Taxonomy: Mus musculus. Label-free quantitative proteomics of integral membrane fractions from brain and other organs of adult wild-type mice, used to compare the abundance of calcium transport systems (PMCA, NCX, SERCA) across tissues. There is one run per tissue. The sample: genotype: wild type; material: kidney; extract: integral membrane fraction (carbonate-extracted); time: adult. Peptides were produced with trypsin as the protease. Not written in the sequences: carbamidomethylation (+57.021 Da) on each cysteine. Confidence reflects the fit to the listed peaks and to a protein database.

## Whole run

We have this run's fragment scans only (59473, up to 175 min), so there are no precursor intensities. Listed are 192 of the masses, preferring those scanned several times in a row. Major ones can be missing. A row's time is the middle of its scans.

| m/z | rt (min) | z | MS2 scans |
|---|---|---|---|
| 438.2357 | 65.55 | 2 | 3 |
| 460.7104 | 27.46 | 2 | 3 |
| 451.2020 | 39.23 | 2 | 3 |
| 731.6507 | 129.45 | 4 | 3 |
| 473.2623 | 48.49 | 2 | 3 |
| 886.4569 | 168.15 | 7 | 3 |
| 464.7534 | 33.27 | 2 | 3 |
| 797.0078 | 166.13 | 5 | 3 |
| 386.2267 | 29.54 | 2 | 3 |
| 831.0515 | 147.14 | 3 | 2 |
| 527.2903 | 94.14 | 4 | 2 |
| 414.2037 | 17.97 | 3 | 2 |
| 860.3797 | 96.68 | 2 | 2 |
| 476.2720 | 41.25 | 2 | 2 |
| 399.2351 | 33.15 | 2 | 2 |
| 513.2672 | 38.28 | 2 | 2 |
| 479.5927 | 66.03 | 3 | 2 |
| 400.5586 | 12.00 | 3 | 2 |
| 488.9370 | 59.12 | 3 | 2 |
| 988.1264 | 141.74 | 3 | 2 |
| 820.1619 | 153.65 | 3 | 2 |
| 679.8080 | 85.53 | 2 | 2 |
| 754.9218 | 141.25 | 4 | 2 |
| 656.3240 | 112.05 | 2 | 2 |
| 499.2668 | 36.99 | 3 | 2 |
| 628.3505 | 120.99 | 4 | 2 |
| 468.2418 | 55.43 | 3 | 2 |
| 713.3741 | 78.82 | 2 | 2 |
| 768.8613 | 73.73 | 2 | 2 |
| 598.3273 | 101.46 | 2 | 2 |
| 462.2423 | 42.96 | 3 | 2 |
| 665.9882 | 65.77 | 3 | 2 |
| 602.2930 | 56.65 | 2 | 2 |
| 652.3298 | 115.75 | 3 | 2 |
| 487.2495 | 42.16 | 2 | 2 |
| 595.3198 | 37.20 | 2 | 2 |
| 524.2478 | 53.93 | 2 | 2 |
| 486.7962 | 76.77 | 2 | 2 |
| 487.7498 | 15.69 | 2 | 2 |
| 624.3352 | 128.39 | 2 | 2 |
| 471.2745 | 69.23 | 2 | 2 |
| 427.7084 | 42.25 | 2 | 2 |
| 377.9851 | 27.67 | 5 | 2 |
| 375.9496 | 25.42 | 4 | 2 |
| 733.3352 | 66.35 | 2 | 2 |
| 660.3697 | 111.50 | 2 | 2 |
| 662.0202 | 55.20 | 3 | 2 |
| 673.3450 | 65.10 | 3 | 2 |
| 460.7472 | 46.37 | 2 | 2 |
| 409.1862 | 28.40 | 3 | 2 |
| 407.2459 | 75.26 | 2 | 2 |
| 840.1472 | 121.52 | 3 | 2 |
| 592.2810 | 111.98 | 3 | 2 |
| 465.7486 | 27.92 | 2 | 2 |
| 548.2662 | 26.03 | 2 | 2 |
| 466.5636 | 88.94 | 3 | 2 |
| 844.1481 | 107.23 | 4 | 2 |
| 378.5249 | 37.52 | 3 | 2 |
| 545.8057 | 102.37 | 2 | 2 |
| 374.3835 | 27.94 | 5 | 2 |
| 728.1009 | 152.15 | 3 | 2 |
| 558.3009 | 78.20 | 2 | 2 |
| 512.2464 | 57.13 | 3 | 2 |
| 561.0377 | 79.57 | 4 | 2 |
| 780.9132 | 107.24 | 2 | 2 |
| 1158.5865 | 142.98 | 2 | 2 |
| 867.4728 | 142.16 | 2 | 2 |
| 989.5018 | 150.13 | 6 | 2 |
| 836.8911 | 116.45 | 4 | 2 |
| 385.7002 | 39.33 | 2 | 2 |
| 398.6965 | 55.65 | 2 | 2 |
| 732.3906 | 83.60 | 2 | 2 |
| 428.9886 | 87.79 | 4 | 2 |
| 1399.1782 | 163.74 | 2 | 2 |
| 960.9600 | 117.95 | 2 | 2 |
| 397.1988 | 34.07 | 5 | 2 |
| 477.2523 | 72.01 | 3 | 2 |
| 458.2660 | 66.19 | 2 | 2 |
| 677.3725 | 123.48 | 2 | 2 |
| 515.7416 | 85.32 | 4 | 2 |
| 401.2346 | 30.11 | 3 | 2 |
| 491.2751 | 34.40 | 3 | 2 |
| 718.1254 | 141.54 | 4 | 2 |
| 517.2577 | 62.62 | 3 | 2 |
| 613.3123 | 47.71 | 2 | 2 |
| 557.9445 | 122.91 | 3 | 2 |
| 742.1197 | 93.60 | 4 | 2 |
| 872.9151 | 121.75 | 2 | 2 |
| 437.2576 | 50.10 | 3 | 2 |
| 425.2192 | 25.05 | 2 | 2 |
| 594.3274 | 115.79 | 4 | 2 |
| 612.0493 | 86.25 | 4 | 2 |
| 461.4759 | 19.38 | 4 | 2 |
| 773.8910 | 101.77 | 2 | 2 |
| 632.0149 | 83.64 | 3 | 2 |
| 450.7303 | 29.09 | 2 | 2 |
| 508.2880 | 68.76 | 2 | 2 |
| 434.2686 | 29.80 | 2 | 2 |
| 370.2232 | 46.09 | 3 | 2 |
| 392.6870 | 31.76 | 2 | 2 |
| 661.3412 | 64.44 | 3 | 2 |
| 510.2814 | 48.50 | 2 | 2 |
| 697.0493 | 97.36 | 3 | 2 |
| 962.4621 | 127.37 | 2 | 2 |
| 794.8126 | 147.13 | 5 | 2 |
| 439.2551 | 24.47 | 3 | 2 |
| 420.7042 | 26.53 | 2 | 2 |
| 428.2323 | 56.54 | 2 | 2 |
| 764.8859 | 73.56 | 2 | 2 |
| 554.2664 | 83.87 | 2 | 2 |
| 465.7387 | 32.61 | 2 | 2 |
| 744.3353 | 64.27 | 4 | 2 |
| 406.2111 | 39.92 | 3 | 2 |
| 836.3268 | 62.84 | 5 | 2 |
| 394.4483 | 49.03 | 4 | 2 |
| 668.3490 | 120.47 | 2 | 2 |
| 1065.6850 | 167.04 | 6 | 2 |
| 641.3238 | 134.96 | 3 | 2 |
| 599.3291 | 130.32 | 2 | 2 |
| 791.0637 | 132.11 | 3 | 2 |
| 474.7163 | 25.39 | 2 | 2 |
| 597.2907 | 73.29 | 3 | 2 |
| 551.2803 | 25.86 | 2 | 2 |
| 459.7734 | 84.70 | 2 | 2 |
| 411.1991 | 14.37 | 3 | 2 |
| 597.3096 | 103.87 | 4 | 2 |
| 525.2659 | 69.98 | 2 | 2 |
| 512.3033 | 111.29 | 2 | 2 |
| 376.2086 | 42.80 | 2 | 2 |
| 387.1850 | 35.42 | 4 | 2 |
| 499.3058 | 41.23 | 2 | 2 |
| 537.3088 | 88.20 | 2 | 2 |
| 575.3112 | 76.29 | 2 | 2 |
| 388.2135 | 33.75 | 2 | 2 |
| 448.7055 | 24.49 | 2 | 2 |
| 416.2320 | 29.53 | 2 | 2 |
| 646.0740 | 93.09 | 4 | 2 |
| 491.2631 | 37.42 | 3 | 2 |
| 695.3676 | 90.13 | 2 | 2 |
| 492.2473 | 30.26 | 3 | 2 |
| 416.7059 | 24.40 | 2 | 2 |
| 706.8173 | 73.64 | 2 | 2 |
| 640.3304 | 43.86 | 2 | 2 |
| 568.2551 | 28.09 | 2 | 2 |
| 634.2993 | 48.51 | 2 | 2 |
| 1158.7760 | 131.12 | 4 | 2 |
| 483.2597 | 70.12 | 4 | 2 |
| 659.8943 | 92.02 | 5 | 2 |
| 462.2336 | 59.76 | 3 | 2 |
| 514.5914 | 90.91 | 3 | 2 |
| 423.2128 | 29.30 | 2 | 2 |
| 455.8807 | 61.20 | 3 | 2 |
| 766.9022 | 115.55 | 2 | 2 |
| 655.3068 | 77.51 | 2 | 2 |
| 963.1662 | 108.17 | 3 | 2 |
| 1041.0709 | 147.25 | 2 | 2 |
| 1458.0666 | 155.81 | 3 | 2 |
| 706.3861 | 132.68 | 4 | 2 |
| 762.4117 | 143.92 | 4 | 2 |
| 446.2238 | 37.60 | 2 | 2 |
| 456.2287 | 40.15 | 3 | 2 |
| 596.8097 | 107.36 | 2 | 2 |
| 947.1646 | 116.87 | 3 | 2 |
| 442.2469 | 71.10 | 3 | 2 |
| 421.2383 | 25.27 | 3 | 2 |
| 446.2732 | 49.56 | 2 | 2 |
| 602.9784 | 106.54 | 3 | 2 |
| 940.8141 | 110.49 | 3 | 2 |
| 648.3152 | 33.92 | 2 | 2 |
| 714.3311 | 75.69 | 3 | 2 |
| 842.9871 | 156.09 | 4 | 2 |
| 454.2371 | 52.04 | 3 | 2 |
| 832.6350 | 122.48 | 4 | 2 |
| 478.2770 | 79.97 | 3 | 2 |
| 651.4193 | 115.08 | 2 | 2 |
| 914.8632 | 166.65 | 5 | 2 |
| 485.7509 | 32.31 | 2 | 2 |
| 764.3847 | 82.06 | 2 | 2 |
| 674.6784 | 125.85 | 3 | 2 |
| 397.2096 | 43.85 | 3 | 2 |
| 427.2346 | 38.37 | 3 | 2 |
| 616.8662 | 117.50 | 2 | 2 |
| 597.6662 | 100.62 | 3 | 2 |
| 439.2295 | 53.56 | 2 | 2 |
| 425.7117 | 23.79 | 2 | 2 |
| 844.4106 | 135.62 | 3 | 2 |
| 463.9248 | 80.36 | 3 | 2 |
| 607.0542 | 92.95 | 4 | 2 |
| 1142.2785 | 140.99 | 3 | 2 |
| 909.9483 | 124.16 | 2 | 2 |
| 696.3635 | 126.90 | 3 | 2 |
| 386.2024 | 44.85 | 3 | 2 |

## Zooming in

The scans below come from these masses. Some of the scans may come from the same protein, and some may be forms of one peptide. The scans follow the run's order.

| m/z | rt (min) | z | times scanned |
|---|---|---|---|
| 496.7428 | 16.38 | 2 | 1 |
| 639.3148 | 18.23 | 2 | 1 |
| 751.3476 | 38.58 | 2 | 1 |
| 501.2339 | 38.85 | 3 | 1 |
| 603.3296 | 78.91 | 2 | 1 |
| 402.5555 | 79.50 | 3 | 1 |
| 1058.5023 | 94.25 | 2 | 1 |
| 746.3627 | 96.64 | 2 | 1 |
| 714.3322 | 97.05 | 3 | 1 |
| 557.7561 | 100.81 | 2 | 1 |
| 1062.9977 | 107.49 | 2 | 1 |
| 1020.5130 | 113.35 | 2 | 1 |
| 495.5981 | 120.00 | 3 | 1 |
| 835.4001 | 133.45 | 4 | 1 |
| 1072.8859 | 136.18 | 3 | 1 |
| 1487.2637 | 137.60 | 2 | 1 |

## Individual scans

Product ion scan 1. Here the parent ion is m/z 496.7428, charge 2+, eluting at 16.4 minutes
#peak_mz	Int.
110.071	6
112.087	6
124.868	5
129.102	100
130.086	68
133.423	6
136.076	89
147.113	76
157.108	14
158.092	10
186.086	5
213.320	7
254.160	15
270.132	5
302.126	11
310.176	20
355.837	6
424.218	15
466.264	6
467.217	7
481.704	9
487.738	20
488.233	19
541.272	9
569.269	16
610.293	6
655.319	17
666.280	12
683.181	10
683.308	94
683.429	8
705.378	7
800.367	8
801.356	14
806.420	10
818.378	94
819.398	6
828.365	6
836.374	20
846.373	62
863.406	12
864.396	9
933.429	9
Candidate: RPEGEGGYK
Confidence: 99%
Fragment assignments:
112.09 → immonium R-NH3
129.10 → y1-H2O
130.09 → y1-NH3
136.08 → immonium Y
147.11 → y1
254.16 → b2
310.18 → y2
424.22 → y4
487.74 → prec-H2O 2+
488.23 → prec-NH3 2+
541.27 → a5
569.27 → b5
610.29 → y6
655.32 → a7
666.28 → b7-NH3
683.31 → b7
818.38 → y8-H2O
828.37 → b8-H2O
836.37 → y8
846.37 → b8

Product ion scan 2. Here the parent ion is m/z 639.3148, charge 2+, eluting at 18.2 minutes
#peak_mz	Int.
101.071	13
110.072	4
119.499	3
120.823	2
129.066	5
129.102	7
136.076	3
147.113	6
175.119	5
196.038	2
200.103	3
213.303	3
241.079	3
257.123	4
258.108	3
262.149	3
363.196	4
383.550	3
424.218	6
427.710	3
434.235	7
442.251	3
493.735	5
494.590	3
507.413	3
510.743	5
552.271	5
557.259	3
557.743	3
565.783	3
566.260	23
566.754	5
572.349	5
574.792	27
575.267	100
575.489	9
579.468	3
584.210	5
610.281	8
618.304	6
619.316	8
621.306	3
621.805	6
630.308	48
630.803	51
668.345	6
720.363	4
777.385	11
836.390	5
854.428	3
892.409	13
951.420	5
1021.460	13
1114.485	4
Compared with scan 1, the neutral mass is about 285.14 Da heavier. Shared peaks include scan 1's y1, y4 and y6.
Candidate: ERRPEGEGGYK
Confidence: 95%
Fragment assignments:
129.10 → y1-H2O
136.08 → immonium Y
147.11 → y1
424.22 → y4
427.71 → b7 2+
442.25 → b3
557.26 → b10-H2O 2+
557.74 → b10-NH3 2+
565.78 → y10-H2O 2+
566.26 → b10 2+
574.79 → y10 2+
610.28 → y6
630.31 → prec-H2O 2+
630.80 → prec-NH3 2+
668.35 → b5
951.42 → b9-NH3
1114.49 → b10-NH3

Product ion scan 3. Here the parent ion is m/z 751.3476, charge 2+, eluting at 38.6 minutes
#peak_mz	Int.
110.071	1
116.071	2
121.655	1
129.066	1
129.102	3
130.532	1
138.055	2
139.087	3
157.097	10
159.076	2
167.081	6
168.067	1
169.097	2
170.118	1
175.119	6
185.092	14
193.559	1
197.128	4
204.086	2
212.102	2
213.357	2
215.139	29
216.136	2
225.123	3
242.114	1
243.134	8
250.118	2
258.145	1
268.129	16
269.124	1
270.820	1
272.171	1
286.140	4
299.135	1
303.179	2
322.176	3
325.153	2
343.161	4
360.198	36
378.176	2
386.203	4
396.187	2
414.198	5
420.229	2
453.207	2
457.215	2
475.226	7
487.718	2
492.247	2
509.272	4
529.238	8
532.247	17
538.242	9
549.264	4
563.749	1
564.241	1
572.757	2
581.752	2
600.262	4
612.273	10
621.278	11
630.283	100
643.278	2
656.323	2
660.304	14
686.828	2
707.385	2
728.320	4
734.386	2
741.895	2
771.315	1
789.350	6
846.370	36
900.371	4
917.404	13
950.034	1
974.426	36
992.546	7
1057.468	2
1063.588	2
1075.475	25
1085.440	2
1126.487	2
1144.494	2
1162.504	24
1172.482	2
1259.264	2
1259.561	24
Candidate: ELPSTGAGEQGDGQR
Confidence: 99%
Fragment assignments:
129.07 → internal-GA
157.10 → internal-PS-CO
159.08 → internal-TG
167.08 → internal-PS-H2O
175.12 → y1
185.09 → internal-PS
215.14 → a2
225.12 → b2-H2O
243.13 → b2
268.13 → internal-PST-H2O
286.14 → internal-PST
303.18 → y2
322.18 → b3-H2O
343.16 → internal-PSTG
360.20 → y3
414.20 → internal-PSTGA
457.22 → y4-H2O
475.23 → y4
487.72 → y10 2+
529.24 → y11-H2O 2+
532.25 → y5
538.24 → y11 2+
572.76 → y12-H2O 2+
581.75 → y12 2+
621.28 → y13-H2O 2+
630.28 → y13 2+
643.28 → y6-NH3
656.32 → b7
660.30 → y6
686.83 → y14 2+
789.35 → y7
846.37 → y8
900.37 → y9-NH3
917.40 → y9
974.43 → y10
1057.47 → y11-H2O
1075.48 → y11
1144.49 → y12-H2O
1162.50 → y12
1259.56 → y13

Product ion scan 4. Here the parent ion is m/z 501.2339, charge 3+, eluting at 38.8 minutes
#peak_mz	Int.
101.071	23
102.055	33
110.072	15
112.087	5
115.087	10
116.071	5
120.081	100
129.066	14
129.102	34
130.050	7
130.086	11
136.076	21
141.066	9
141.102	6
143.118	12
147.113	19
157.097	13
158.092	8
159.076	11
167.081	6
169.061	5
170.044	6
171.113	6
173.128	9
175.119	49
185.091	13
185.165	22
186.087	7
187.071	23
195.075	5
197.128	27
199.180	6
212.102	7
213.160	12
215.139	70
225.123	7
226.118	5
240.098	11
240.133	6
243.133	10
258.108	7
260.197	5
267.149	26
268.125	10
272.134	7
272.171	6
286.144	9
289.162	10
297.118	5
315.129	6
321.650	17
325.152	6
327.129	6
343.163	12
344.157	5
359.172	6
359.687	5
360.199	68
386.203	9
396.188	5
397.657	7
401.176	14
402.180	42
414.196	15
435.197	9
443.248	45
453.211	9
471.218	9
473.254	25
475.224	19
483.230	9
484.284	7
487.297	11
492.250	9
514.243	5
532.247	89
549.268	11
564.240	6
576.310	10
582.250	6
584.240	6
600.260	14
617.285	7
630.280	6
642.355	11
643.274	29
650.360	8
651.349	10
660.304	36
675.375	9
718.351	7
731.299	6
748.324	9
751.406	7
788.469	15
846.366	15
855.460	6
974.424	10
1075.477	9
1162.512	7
Same neutral mass as scan 3, in a different charge state and at about the same time. Recurring here: that scan's y4, y5, y6, y8, y10, y11, y12 and y13 2+.
Candidate: ELPSTGAGEQGDGQR
Confidence: 99%
Fragment assignments:
101.07 → immonium Q
102.06 → a1
112.09 → immonium R-NH3
158.09 → y1-NH3
175.12 → y1
186.09 → internal-GAG
215.14 → a2
225.12 → b2-H2O
240.10 → internal-AGE-H2O
243.13 → b2
258.11 → internal-AGE
297.12 → internal-GEQ-H2O
315.13 → internal-GEQ
321.65 → y6-H2O 2+
343.16 → internal-PSTG
360.20 → y3
414.20 → internal-PSTGA
471.22 → internal-PSTGAG
475.22 → y4
514.24 → y5-H2O
532.25 → y5
630.28 → y13 2+
643.27 → y6-NH3
660.30 → y6
846.37 → y8
974.42 → y10
1075.48 → y11
1162.51 → y12

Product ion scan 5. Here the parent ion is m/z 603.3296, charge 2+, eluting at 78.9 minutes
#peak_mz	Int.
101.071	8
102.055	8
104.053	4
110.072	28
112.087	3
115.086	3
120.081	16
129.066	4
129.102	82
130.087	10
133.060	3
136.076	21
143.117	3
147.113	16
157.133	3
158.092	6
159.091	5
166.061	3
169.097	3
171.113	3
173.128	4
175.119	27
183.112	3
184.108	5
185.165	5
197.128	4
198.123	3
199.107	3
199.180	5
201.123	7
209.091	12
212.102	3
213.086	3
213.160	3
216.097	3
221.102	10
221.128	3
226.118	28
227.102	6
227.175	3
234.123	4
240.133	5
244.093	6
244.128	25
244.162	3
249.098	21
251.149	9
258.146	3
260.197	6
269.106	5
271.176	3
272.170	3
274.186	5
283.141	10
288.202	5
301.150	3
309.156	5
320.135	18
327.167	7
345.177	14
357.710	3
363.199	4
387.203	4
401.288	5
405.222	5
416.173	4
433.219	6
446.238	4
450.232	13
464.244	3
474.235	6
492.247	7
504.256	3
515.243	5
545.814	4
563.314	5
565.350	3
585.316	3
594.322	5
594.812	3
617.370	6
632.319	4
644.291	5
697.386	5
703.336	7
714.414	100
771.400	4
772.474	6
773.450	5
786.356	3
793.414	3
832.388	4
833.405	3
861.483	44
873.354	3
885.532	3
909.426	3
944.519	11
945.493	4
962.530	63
Candidate: DKTFPSEILR
Confidence: 99%
Fragment assignments:
102.06 → immonium E
112.09 → immonium R-NH3
120.08 → immonium F
158.09 → y1-NH3
175.12 → y1
199.18 → internal-IL-CO
226.12 → b2-H2O
227.10 → b2-NH3
227.18 → internal-IL
244.13 → b2
271.18 → y2-NH3
288.20 → y2
327.17 → b3-H2O
345.18 → b3
357.71 → y6 2+
401.29 → y3
474.24 → b4-H2O
492.25 → b4
545.81 → y9 2+
594.32 → prec-H2O 2+
594.81 → prec-NH3 2+
697.39 → y6-NH3
714.41 → y6
861.48 → y7
944.52 → y8-H2O
945.49 → y8-NH3
962.53 → y8

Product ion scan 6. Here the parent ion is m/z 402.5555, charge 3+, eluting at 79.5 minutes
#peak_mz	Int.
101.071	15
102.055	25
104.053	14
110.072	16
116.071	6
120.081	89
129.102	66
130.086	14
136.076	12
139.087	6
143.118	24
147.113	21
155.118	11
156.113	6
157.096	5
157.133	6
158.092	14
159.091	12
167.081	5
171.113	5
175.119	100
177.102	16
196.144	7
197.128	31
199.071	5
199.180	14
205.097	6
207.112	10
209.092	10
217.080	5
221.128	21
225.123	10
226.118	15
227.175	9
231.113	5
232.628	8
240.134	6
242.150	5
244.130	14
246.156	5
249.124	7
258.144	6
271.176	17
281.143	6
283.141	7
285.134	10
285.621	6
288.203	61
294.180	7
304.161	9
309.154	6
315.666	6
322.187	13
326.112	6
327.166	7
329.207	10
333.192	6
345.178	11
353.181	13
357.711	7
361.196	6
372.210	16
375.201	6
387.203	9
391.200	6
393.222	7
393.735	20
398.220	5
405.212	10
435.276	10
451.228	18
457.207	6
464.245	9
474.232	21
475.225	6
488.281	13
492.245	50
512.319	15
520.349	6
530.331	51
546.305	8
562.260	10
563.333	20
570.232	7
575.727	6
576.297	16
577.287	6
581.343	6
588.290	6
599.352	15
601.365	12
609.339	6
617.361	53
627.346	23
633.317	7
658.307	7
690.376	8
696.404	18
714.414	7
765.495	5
Same neutral mass as scan 5, in a different charge state. Recurring here: that scan's b2, b3, b4, y1, y2, y6 and y6 2+.
Candidate: DKTFPSEILR
Confidence: 98%
Fragment assignments:
102.06 → immonium E
120.08 → immonium F
158.09 → y1-NH3
175.12 → y1
199.07 → internal-SE-H2O
199.18 → internal-IL-CO
217.08 → internal-SE
221.13 → internal-TF-CO
226.12 → b2-H2O
227.18 → internal-IL
231.11 → internal-TF-H2O
244.13 → b2
249.12 → internal-TF
271.18 → y2-NH3
288.20 → y2
327.17 → b3-H2O
345.18 → b3
357.71 → y6 2+
474.23 → b4-H2O
492.25 → b4
512.32 → y4-H2O
530.33 → y4
599.35 → y5-H2O
617.36 → y5
696.40 → y6-H2O
714.41 → y6

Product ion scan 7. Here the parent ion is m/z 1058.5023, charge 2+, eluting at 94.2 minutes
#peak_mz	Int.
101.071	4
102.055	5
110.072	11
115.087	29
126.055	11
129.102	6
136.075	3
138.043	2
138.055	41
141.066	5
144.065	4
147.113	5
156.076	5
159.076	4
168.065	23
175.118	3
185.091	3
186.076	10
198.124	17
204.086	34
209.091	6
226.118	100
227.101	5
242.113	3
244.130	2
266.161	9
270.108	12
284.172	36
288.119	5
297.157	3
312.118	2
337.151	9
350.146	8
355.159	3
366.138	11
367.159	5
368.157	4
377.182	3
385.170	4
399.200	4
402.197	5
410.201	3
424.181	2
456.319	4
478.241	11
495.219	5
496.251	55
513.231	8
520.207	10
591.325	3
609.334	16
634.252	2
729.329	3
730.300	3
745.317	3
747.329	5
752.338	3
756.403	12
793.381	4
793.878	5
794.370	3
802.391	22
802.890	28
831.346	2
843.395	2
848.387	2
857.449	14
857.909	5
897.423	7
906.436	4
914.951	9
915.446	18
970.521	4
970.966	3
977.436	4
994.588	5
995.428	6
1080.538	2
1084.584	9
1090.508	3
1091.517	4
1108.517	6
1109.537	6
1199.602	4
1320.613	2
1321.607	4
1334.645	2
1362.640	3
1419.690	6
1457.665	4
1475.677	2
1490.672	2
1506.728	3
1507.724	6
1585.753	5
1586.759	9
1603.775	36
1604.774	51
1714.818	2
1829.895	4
Candidate: ASEPQPSGYDNLTFLPDHK
Confidence: 99%
Fragment assignments:
101.07 → immonium Q
102.06 → immonium E
110.07 → immonium H
129.10 → y1-H2O
136.08 → immonium Y
141.07 → b2-H2O
147.11 → y1
159.08 → b2
242.11 → internal-PSG
266.16 → y2-H2O
270.11 → b3-H2O
284.17 → y2
288.12 → b3
337.15 → internal-EPQ-H2O
350.15 → internal-PDH
355.16 → internal-EPQ
367.16 → b4-H2O
385.17 → b4
399.20 → y3
410.20 → internal-PQPS
478.24 → y4-H2O
495.22 → b5-H2O
496.25 → y4
513.23 → b5
520.21 → internal-PSGYD
591.33 → y5-H2O
609.33 → y5
756.40 → y6
793.38 → y14-H2O 2+
793.88 → y14-NH3 2+
802.39 → y14 2+
802.89 → y14 2+ 13C
857.45 → y7
857.91 → y15-NH3 2+
906.44 → y16-NH3 2+
914.95 → y16 2+
915.45 → y16 2+ 13C
970.97 → y17-NH3 2+
1084.58 → y9
1199.60 → y10
1419.69 → y12
1506.73 → y13
1585.75 → y14-H2O
1586.76 → y14-NH3
1603.78 → y14
1604.77 → y14 13C
1714.82 → y15-NH3

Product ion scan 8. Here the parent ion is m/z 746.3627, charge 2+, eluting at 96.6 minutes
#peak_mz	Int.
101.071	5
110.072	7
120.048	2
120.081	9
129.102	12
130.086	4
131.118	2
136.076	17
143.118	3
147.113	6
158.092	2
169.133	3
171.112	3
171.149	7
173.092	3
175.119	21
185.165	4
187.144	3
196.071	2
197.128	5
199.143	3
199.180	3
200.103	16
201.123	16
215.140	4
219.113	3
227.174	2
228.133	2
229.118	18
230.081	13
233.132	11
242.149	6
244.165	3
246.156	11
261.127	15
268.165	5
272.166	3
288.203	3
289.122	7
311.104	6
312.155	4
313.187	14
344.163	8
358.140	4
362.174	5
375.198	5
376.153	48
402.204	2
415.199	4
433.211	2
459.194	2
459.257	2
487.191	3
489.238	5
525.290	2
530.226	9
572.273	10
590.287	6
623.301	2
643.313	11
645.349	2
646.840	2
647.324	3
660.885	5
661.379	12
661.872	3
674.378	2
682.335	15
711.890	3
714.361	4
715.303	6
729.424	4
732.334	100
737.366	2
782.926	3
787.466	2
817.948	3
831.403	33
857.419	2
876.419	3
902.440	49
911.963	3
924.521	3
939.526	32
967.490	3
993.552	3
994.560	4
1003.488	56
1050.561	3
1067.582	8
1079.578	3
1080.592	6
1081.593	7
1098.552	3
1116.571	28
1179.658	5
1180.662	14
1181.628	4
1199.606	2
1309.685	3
Candidate: DIM(+15.99)LTAVPMEEAR
Confidence: 99%
Fragment assignments:
143.12 → internal-AV-CO
158.09 → y1-NH3
169.13 → internal-VP-CO
171.11 → internal-AV
173.09 → internal-TA
175.12 → y1
187.14 → internal-LT-CO
197.13 → internal-VP
201.12 → a2
215.14 → internal-LT
229.12 → b2
233.13 → internal-IM(+15.99)-CO
246.16 → y2
261.13 → internal-IM(+15.99)
268.17 → internal-AVP
312.16 → b3-CH4SO
344.16 → internal-M(+15.99)LT-H2O
358.14 → b3-H2O
362.17 → internal-M(+15.99)LT
375.20 → y3
376.15 → b3
433.21 → internal-M(+15.99)LTA
489.24 → b4
572.27 → b5-H2O
590.29 → b5
623.30 → y11-H2O 2+
643.31 → b6-H2O
714.36 → prec-CH4SO 2+
715.30 → y6-NH3
732.33 → y6
831.40 → y7
902.44 → y8
1003.49 → y9
1098.55 → y10-H2O
1116.57 → y10
1199.61 → y11-CH4SO

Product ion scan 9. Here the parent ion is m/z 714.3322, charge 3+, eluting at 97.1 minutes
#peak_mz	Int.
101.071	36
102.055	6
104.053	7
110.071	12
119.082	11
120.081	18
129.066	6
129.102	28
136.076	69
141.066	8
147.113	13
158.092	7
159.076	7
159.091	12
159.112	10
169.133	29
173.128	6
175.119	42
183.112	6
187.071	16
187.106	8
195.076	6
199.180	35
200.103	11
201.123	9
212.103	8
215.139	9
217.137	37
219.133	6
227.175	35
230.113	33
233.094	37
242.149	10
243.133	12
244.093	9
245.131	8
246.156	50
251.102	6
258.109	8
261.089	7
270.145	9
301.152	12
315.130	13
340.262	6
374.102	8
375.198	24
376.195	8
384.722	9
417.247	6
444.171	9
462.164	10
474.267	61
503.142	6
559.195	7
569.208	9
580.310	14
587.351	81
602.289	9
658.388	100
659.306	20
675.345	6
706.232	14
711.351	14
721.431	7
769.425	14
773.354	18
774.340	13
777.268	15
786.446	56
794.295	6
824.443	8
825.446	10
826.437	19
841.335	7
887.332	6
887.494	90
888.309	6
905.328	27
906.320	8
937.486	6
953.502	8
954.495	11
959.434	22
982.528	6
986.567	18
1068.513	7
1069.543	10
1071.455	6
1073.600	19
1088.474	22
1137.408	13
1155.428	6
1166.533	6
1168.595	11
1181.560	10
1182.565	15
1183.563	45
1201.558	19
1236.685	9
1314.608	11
Candidate: ADQEDM(+15.99)AQYSVTQAIVEAR
Confidence: 99%
Fragment assignments:
101.07 → immonium Q
102.06 → immonium E
104.05 → immonium M
136.08 → immonium Y
158.09 → y1-NH3
159.08 → a2
159.11 → internal-SV-CO
173.13 → internal-VT-CO
175.12 → y1
183.11 → internal-VT-H2O
187.07 → b2
187.11 → internal-SV
200.10 → internal-AQ
201.12 → internal-VT
212.10 → internal-TQ-H2O
230.11 → internal-TQ
233.09 → internal-YS-H2O
244.09 → internal-DQ
246.16 → y2
251.10 → internal-YS
258.11 → internal-QE
301.15 → internal-TQA
315.13 → b3
375.20 → y3
384.72 → y7-H2O 2+
444.17 → b4
462.16 → internal-DM(+15.99)AQ
474.27 → y4
559.20 → b5
587.35 → y5
658.39 → y6
706.23 → b6
769.43 → y7-NH3
777.27 → b7
786.45 → y7
841.34 → b8-CH4SO
887.49 → y8
888.31 → b8-NH3
905.33 → b8
986.57 → y9
1073.60 → y10
1137.41 → b10-H2O
1155.43 → b10
Likely interfering peptide: IMNDQLMYLER, charge 2, m/z 713.35; its peaks: b2 245.13, y3 417.25, y4 580.31, y5 711.35, y9 1181.56

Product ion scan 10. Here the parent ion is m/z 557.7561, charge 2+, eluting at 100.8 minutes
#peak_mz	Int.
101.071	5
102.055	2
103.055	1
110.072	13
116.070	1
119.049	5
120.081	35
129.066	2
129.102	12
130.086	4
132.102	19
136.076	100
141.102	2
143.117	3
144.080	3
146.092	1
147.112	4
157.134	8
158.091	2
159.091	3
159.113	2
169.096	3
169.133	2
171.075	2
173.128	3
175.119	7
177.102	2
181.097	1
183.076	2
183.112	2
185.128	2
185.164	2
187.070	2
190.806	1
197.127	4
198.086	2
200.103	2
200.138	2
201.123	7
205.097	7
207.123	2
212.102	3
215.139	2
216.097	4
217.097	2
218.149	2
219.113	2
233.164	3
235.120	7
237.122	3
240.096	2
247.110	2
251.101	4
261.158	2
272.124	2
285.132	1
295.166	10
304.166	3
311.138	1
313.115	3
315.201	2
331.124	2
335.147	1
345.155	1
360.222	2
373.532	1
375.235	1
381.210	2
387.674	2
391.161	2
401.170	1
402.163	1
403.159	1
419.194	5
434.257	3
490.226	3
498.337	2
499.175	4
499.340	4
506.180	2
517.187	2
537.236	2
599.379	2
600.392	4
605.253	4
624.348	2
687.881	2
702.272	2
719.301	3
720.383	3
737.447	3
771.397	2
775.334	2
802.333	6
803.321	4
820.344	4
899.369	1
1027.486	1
Candidate: FGVDADNTYI
Confidence: 99%
Fragment assignments:
120.08 → immonium F
132.10 → y1
136.08 → immonium Y
177.10 → a2
187.07 → internal-DA
198.09 → internal-NT-H2O
205.10 → b2
216.10 → internal-NT
272.12 → internal-GVD
295.17 → y2
304.17 → b3
313.12 → internal-DNT-H2O
331.12 → internal-DNT
401.17 → internal-VDAD
402.16 → internal-ADNT
419.19 → b4
490.23 → b5
605.25 → b6
702.27 → b7-NH3
719.30 → b7
802.33 → b8-H2O
803.32 → b8-NH3
820.34 → b8

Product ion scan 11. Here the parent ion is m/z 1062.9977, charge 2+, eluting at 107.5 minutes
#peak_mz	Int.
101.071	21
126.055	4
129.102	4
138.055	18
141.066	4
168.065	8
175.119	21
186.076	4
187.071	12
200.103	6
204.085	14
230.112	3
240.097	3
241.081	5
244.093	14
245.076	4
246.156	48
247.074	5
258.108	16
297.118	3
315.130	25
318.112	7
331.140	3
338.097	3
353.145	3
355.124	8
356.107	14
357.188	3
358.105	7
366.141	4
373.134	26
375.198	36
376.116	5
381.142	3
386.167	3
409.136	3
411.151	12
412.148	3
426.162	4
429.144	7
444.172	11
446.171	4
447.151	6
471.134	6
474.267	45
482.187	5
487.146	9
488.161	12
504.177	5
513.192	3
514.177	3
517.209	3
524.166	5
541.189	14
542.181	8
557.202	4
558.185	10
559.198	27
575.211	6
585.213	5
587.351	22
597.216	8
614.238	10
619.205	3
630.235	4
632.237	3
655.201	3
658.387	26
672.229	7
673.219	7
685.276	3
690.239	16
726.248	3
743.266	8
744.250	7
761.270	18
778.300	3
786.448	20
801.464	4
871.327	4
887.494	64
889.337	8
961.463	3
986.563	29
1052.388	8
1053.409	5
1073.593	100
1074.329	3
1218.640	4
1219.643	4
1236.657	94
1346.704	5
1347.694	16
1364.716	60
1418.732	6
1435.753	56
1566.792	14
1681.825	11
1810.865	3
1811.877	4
Relative to scan 9, the neutral mass is about 15.99 Da lighter. Recurring here: that scan's y3, y4, y5, y6, y7, y8, y9 and y10. Shifted by that mass: that scan's b6 to 690.24, b7 to 761.27, b8 to 889.34.
Candidate: ADQEDMAQYSVTQAIVEAR
Confidence: 99%
Fragment assignments:
101.07 → immonium Q
175.12 → y1
187.07 → b2
200.10 → internal-AQ
230.11 → internal-TQ
240.10 → internal-QE-H2O
244.09 → internal-DQ
245.08 → internal-ED
246.16 → y2
247.07 → internal-DM
258.11 → internal-QE
297.12 → b3-H2O
315.13 → b3
318.11 → internal-DMA
355.12 → internal-DQE-H2O
357.19 → y3-H2O
358.11 → internal-EDM-H2O
373.13 → internal-DQE
375.20 → y3
376.12 → internal-EDM
426.16 → b4-H2O
444.17 → b4
446.17 → internal-DMAQ
447.15 → internal-EDMA
474.27 → y4
488.16 → internal-DQED
504.18 → internal-QEDM
541.19 → b5-H2O
559.20 → b5
587.35 → y5
658.39 → y6
672.23 → b6-H2O
673.22 → b6-NH3
690.24 → b6
743.27 → b7-H2O
744.25 → b7-NH3
761.27 → b7
786.45 → y7
871.33 → b8-H2O
887.49 → y8
889.34 → b8
986.56 → y9
1073.59 → y10
1218.64 → y11-H2O
1219.64 → y11-H2O 13C
1236.66 → y11
1346.70 → y12-H2O
1347.69 → y12-NH3
1364.72 → y12
1418.73 → y13-NH3
1435.75 → y13
1566.79 → y14
1681.83 → y15
1810.87 → y16
1811.88 → y16 13C

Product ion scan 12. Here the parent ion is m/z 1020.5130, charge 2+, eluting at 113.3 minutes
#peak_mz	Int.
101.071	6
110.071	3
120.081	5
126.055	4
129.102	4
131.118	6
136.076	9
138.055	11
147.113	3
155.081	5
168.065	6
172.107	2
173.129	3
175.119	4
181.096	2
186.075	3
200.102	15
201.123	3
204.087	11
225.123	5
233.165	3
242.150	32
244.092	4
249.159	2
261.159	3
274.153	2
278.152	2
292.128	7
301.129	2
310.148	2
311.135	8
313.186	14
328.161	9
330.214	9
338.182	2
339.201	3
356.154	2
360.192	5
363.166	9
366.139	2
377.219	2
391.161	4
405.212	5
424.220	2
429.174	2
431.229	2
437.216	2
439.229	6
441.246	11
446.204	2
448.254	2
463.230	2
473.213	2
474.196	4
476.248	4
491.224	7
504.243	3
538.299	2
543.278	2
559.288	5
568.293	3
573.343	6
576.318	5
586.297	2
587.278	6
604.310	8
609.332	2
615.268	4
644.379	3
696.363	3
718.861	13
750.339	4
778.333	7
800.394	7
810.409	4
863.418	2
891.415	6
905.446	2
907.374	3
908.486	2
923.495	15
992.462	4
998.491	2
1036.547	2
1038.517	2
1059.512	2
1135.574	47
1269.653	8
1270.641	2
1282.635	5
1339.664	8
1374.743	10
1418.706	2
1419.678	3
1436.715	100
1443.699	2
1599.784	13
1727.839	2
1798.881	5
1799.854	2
Candidate: IQAQYPGFPDLNSAVTYR
Confidence: 99%
Fragment assignments:
101.07 → immonium Q
120.08 → immonium F
136.08 → immonium Y
155.08 → internal-PG
172.11 → internal-QA-CO
173.13 → internal-VT-CO
175.12 → y1
200.10 → internal-QA
201.12 → internal-VT
225.12 → b2-NH3
242.15 → b2
292.13 → internal-QY
313.19 → b3
328.16 → internal-QAQ
338.18 → y2
363.17 → internal-AQY
424.22 → b4-NH3
439.23 → y3
441.25 → b4
446.20 → internal-QYPG
491.22 → internal-QAQY
538.30 → y4
559.29 → y10-H2O 2+
568.29 → y10 2+
576.32 → a5
586.30 → b5-H2O
587.28 → b5-NH3
604.31 → b5
609.33 → y5
696.36 → y6
718.86 → y13 2+
800.39 → y14 2+
810.41 → y7
905.45 → b8
923.50 → y8
1038.52 → y9
1135.57 → y10
1282.64 → y11
1339.66 → y12
1418.71 → y13-H2O
1419.68 → y13-NH3
1436.72 → y13
1599.78 → y14
1727.84 → y15
1798.88 → y16

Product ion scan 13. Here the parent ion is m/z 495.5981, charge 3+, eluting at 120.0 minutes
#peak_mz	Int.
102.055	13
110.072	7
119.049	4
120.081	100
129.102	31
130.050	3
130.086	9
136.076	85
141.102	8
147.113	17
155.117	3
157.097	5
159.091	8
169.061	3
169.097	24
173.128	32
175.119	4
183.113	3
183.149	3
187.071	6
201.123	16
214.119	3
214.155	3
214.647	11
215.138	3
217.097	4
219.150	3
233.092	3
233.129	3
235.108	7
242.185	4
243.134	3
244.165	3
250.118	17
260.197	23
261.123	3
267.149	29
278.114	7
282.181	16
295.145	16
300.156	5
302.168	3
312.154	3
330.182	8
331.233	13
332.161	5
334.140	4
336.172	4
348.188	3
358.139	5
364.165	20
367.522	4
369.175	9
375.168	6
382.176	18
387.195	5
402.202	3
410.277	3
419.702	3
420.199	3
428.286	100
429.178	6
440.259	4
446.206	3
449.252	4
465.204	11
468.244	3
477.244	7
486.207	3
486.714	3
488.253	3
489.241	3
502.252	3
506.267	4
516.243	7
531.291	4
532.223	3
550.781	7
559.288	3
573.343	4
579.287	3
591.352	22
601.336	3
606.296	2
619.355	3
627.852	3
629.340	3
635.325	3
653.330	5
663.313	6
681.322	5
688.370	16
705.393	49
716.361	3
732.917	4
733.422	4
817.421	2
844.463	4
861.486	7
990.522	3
Candidate: FFSLEGVNYPALK
Confidence: 99%
Fragment assignments:
102.06 → immonium E
120.08 → immonium F
129.10 → y1-H2O
130.09 → y1-NH3
136.08 → immonium Y
141.10 → internal-PA-CO
147.11 → y1
157.10 → internal-GV
169.06 → internal-EG-H2O
169.10 → internal-PA
173.13 → internal-SL-CO
183.11 → internal-SL-H2O
187.07 → internal-EG
201.12 → internal-SL
214.12 → internal-VN
214.65 → y4 2+
215.14 → internal-LE-CO
217.10 → internal-FS-H2O
233.13 → internal-YP-CO
235.11 → internal-FS
242.19 → y2-H2O
243.13 → internal-LE
250.12 → internal-NY-CO
260.20 → y2
261.12 → internal-YP
267.15 → a2
278.11 → internal-NY
282.18 → internal-PAL
295.15 → b2
300.16 → internal-LEG
331.23 → y3
332.16 → internal-YPA
364.17 → b3-H2O
375.17 → internal-NYP
382.18 → b3
410.28 → y4-H2O
428.29 → y4
446.21 → internal-NYPA
591.35 → y5
606.30 → b5-H2O
653.33 → a6
663.31 → b6-H2O
681.32 → b6
688.37 → y6-NH3
705.39 → y6
844.46 → y8-NH3
861.49 → y8
990.52 → y9

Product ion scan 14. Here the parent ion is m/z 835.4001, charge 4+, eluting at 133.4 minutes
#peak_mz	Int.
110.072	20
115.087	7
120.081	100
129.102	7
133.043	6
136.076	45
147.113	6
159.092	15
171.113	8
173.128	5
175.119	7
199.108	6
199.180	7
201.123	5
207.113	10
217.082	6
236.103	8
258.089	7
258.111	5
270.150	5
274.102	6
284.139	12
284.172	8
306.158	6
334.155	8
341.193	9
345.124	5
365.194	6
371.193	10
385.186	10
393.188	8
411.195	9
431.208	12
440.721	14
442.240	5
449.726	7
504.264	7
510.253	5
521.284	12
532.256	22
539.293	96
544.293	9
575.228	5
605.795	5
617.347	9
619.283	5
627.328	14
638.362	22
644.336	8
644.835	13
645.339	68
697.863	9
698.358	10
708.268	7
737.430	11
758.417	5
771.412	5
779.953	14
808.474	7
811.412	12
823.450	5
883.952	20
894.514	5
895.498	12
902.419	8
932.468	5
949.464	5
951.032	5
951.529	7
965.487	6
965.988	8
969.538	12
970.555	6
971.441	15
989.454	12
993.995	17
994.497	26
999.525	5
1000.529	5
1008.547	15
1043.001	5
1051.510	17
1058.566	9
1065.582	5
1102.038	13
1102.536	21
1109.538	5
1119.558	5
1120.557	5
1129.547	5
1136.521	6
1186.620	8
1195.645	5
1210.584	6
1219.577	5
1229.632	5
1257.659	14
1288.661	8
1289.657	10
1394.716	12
Candidate: TPWFLPCSFTDGYVCIHAQYSAVVPTGHK
Confidence: 99%
Fragment assignments:
110.07 → immonium H
120.08 → immonium F
129.10 → y1-H2O
133.04 → immonium C(cam)
136.08 → immonium Y
147.11 → y1
159.09 → immonium W
171.11 → a2
199.11 → b2
217.08 → internal-TD
258.09 → internal-PC
270.15 → y5 2+
274.10 → internal-TDG
284.14 → internal-PW
284.17 → y2
306.16 → internal-WF-CO
334.16 → internal-WF
341.19 → y3
345.12 → internal-PCS
385.19 → b3
393.19 → internal-PTGH
431.21 → internal-PWF
442.24 → y4
504.26 → a4
510.25 → internal-VCIH
521.28 → y5-H2O
532.26 → b4
539.29 → y5
544.29 → internal-PWFL
617.35 → a5
627.33 → b5-H2O
638.36 → y6
645.34 → b5
697.86 → y13 2+
708.27 → internal-PCSFTD
737.43 → y7
808.47 → y8
883.95 → y16 2+
895.50 → y9
902.42 → b7
965.49 → y17 2+
965.99 → y17 2+ 13C
971.44 → b8-H2O
989.45 → b8
994.00 → y18 2+
994.50 → y18 2+ 13C
1043.00 → y19-NH3 2+
1051.51 → y19 2+
1058.57 → y10
1102.04 → y20 2+
1102.54 → y20 2+ 13C
1136.52 → b9
1186.62 → y11
1257.66 → y12
1394.72 → y13

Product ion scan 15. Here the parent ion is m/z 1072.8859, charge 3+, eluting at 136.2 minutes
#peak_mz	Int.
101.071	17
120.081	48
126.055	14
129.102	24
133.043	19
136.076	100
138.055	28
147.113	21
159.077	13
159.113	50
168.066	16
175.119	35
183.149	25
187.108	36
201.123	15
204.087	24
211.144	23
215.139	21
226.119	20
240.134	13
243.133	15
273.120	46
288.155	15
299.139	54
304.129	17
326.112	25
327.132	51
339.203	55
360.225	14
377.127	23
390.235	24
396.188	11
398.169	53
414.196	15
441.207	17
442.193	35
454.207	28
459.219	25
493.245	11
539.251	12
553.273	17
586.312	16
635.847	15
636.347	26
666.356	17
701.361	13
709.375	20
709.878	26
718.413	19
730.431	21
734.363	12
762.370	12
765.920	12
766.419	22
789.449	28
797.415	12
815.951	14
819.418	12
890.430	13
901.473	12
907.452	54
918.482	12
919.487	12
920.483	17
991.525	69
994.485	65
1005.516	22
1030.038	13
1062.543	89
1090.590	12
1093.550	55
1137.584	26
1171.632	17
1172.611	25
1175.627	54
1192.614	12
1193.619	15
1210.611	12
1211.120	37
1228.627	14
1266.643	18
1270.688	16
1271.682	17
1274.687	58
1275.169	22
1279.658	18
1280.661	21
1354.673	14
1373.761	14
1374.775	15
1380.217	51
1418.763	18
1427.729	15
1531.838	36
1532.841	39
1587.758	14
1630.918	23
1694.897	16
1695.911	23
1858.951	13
Candidate: SVTGNPLQFSQSLYYGTVVLGSEAGTAVKDK
Confidence: 99%
Fragment assignments:
101.07 → immonium Q
120.08 → immonium F
129.10 → y1-H2O
136.08 → immonium Y
147.11 → y1
159.11 → a2
187.11 → b2
273.12 → internal-TGN
288.16 → b3
339.20 → internal-PLQ
390.24 → y3
441.21 → b5-H2O
442.19 → b5-NH3
459.22 → b5
539.25 → b6-NH3
701.36 → internal-PLQFSQ
718.41 → y7
766.42 → y16 2+
789.45 → y8
797.42 → b8
901.47 → y9-NH3
918.48 → y9
919.49 → y9 13C
920.48 → y18-H2O 2+
1005.52 → y10
1062.54 → y11
1175.63 → y12
1210.61 → y23 2+
1274.69 → y13
1373.76 → y14
1374.78 → y14 13C
1427.73 → y27-H2O 2+
1531.84 → y16
1532.84 → y16 13C
1694.90 → y17
1695.91 → y17 13C

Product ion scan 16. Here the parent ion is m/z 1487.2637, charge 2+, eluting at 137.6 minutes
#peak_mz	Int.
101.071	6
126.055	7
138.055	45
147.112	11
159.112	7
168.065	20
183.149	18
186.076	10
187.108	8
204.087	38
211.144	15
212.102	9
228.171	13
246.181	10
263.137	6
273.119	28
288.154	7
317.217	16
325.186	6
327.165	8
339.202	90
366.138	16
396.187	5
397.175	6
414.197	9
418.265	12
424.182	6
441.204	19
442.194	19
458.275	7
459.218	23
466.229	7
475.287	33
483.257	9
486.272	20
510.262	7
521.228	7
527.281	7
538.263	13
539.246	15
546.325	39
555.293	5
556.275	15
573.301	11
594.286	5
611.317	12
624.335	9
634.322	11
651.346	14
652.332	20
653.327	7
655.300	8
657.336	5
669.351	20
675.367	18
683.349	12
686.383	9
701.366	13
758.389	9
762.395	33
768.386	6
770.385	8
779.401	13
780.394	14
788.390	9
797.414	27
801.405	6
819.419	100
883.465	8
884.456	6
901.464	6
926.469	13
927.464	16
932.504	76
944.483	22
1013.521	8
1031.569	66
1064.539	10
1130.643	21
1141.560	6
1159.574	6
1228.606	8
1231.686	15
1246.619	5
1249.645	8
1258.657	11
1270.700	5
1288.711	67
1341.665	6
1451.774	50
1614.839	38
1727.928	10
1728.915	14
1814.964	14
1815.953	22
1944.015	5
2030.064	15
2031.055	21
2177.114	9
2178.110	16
Compared with scan 15, this peptide measures about 243.12 Da lighter. The peaks in common include that scan's b2, b3, b5, b8 and y1. Shifted by that mass: that scan's y7 to 475.29 (y5 here), y8 to 546.33 (y6 here), y9 to 675.37 (y7 here), y10 to 762.40 (y8 here), y11 to 819.42 (y9 here).
Candidate: SVTGNPLQFSQSLYYGTVVLGSEAGTAVK
Confidence: 99%
Fragment assignments:
101.07 → immonium Q
147.11 → y1
159.11 → a2
183.15 → internal-PL-CO
187.11 → b2
211.14 → internal-PL
212.10 → internal-NP
228.17 → y2-H2O
246.18 → y2
273.12 → internal-TGN
288.15 → b3
317.22 → y3
325.19 → internal-NPL
327.17 → b4-H2O
339.20 → internal-PLQ
418.27 → y4
441.20 → b5-H2O
442.19 → b5-NH3
459.22 → b5
475.29 → y5
486.27 → internal-PLQF
538.26 → b6-H2O
539.25 → b6-NH3
546.33 → y6
556.28 → b6
573.30 → internal-PLQFS
651.35 → b7-H2O
652.33 → b7-NH3
669.35 → b7
675.37 → y7
701.37 → internal-PLQFSQ
762.40 → y8
779.40 → b8-H2O
780.39 → b8-NH3
797.41 → b8
801.41 → y9-H2O
819.42 → y9
926.47 → b9-H2O
927.46 → b9-NH3
932.50 → y10
944.48 → b9
1031.57 → y11
1130.64 → y12
1141.56 → b11-H2O
1159.57 → b11
1228.61 → b12-H2O
1231.69 → y13
1246.62 → b12
1249.65 → y24-NH3 2+
1270.70 → y14-H2O
1288.71 → y14
1341.67 → b13-H2O
1451.77 → y15
1614.84 → y16
1727.93 → y17
1814.96 → y18
1815.95 → y18 13C
2030.06 → y20
2031.06 → y20 13C
2177.11 → y21
2178.11 → y21 13C

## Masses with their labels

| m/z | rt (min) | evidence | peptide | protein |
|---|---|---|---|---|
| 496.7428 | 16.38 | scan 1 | RPEGEGGYK | Cdhr5 |
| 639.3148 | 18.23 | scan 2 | ERRPEGEGGYK | Cdhr5 |
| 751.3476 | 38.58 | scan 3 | ELPSTGAGEQGDGQR | a variant or close relative of Cdhr5 |
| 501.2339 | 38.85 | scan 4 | ELPSTGAGEQGDGQR | a variant or close relative of Cdhr5 |
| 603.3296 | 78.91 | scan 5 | DKTFPSEILR | Cdhr5 |
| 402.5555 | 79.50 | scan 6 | DKTFPSEILR | Cdhr5 |
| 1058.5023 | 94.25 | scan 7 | ASEPQPSGYDNLTFLPDHK | Cdhr5 |
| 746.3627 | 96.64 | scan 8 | DIM(+15.99)LTAVPMEEAR | Cdhr5 |
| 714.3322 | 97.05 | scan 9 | ADQEDM(+15.99)AQYSVTQAIVEAR | Cdhr5 |
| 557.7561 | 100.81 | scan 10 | FGVDADNTYI | Cdhr5 |
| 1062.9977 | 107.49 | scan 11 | ADQEDMAQYSVTQAIVEAR | Cdhr5 |
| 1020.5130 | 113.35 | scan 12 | IQAQYPGFPDLNSAVTYR | Cdhr5 |
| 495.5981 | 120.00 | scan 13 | FFSLEGVNYPALK | Cdhr5 |
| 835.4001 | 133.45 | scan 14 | TPWFLPCSFTDGYVCIHAQYSAVVPTGHK | Cdhr5 |
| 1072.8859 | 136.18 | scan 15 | SVTGNPLQFSQSLYYGTVVLGSEAGTAVKDK | Cdhr5 |
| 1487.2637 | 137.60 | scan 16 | SVTGNPLQFSQSLYYGTVVLGSEAGTAVK | Cdhr5 |

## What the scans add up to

- Scans 1, 2, 3, 4, 5, 6, 7, 8, 9, 10, 11, 12, 13, 14, 15 and 16: 13 peptides of Cadherin-related family member 5 (Cdhr5, Q8VHF2) or of its close relatives.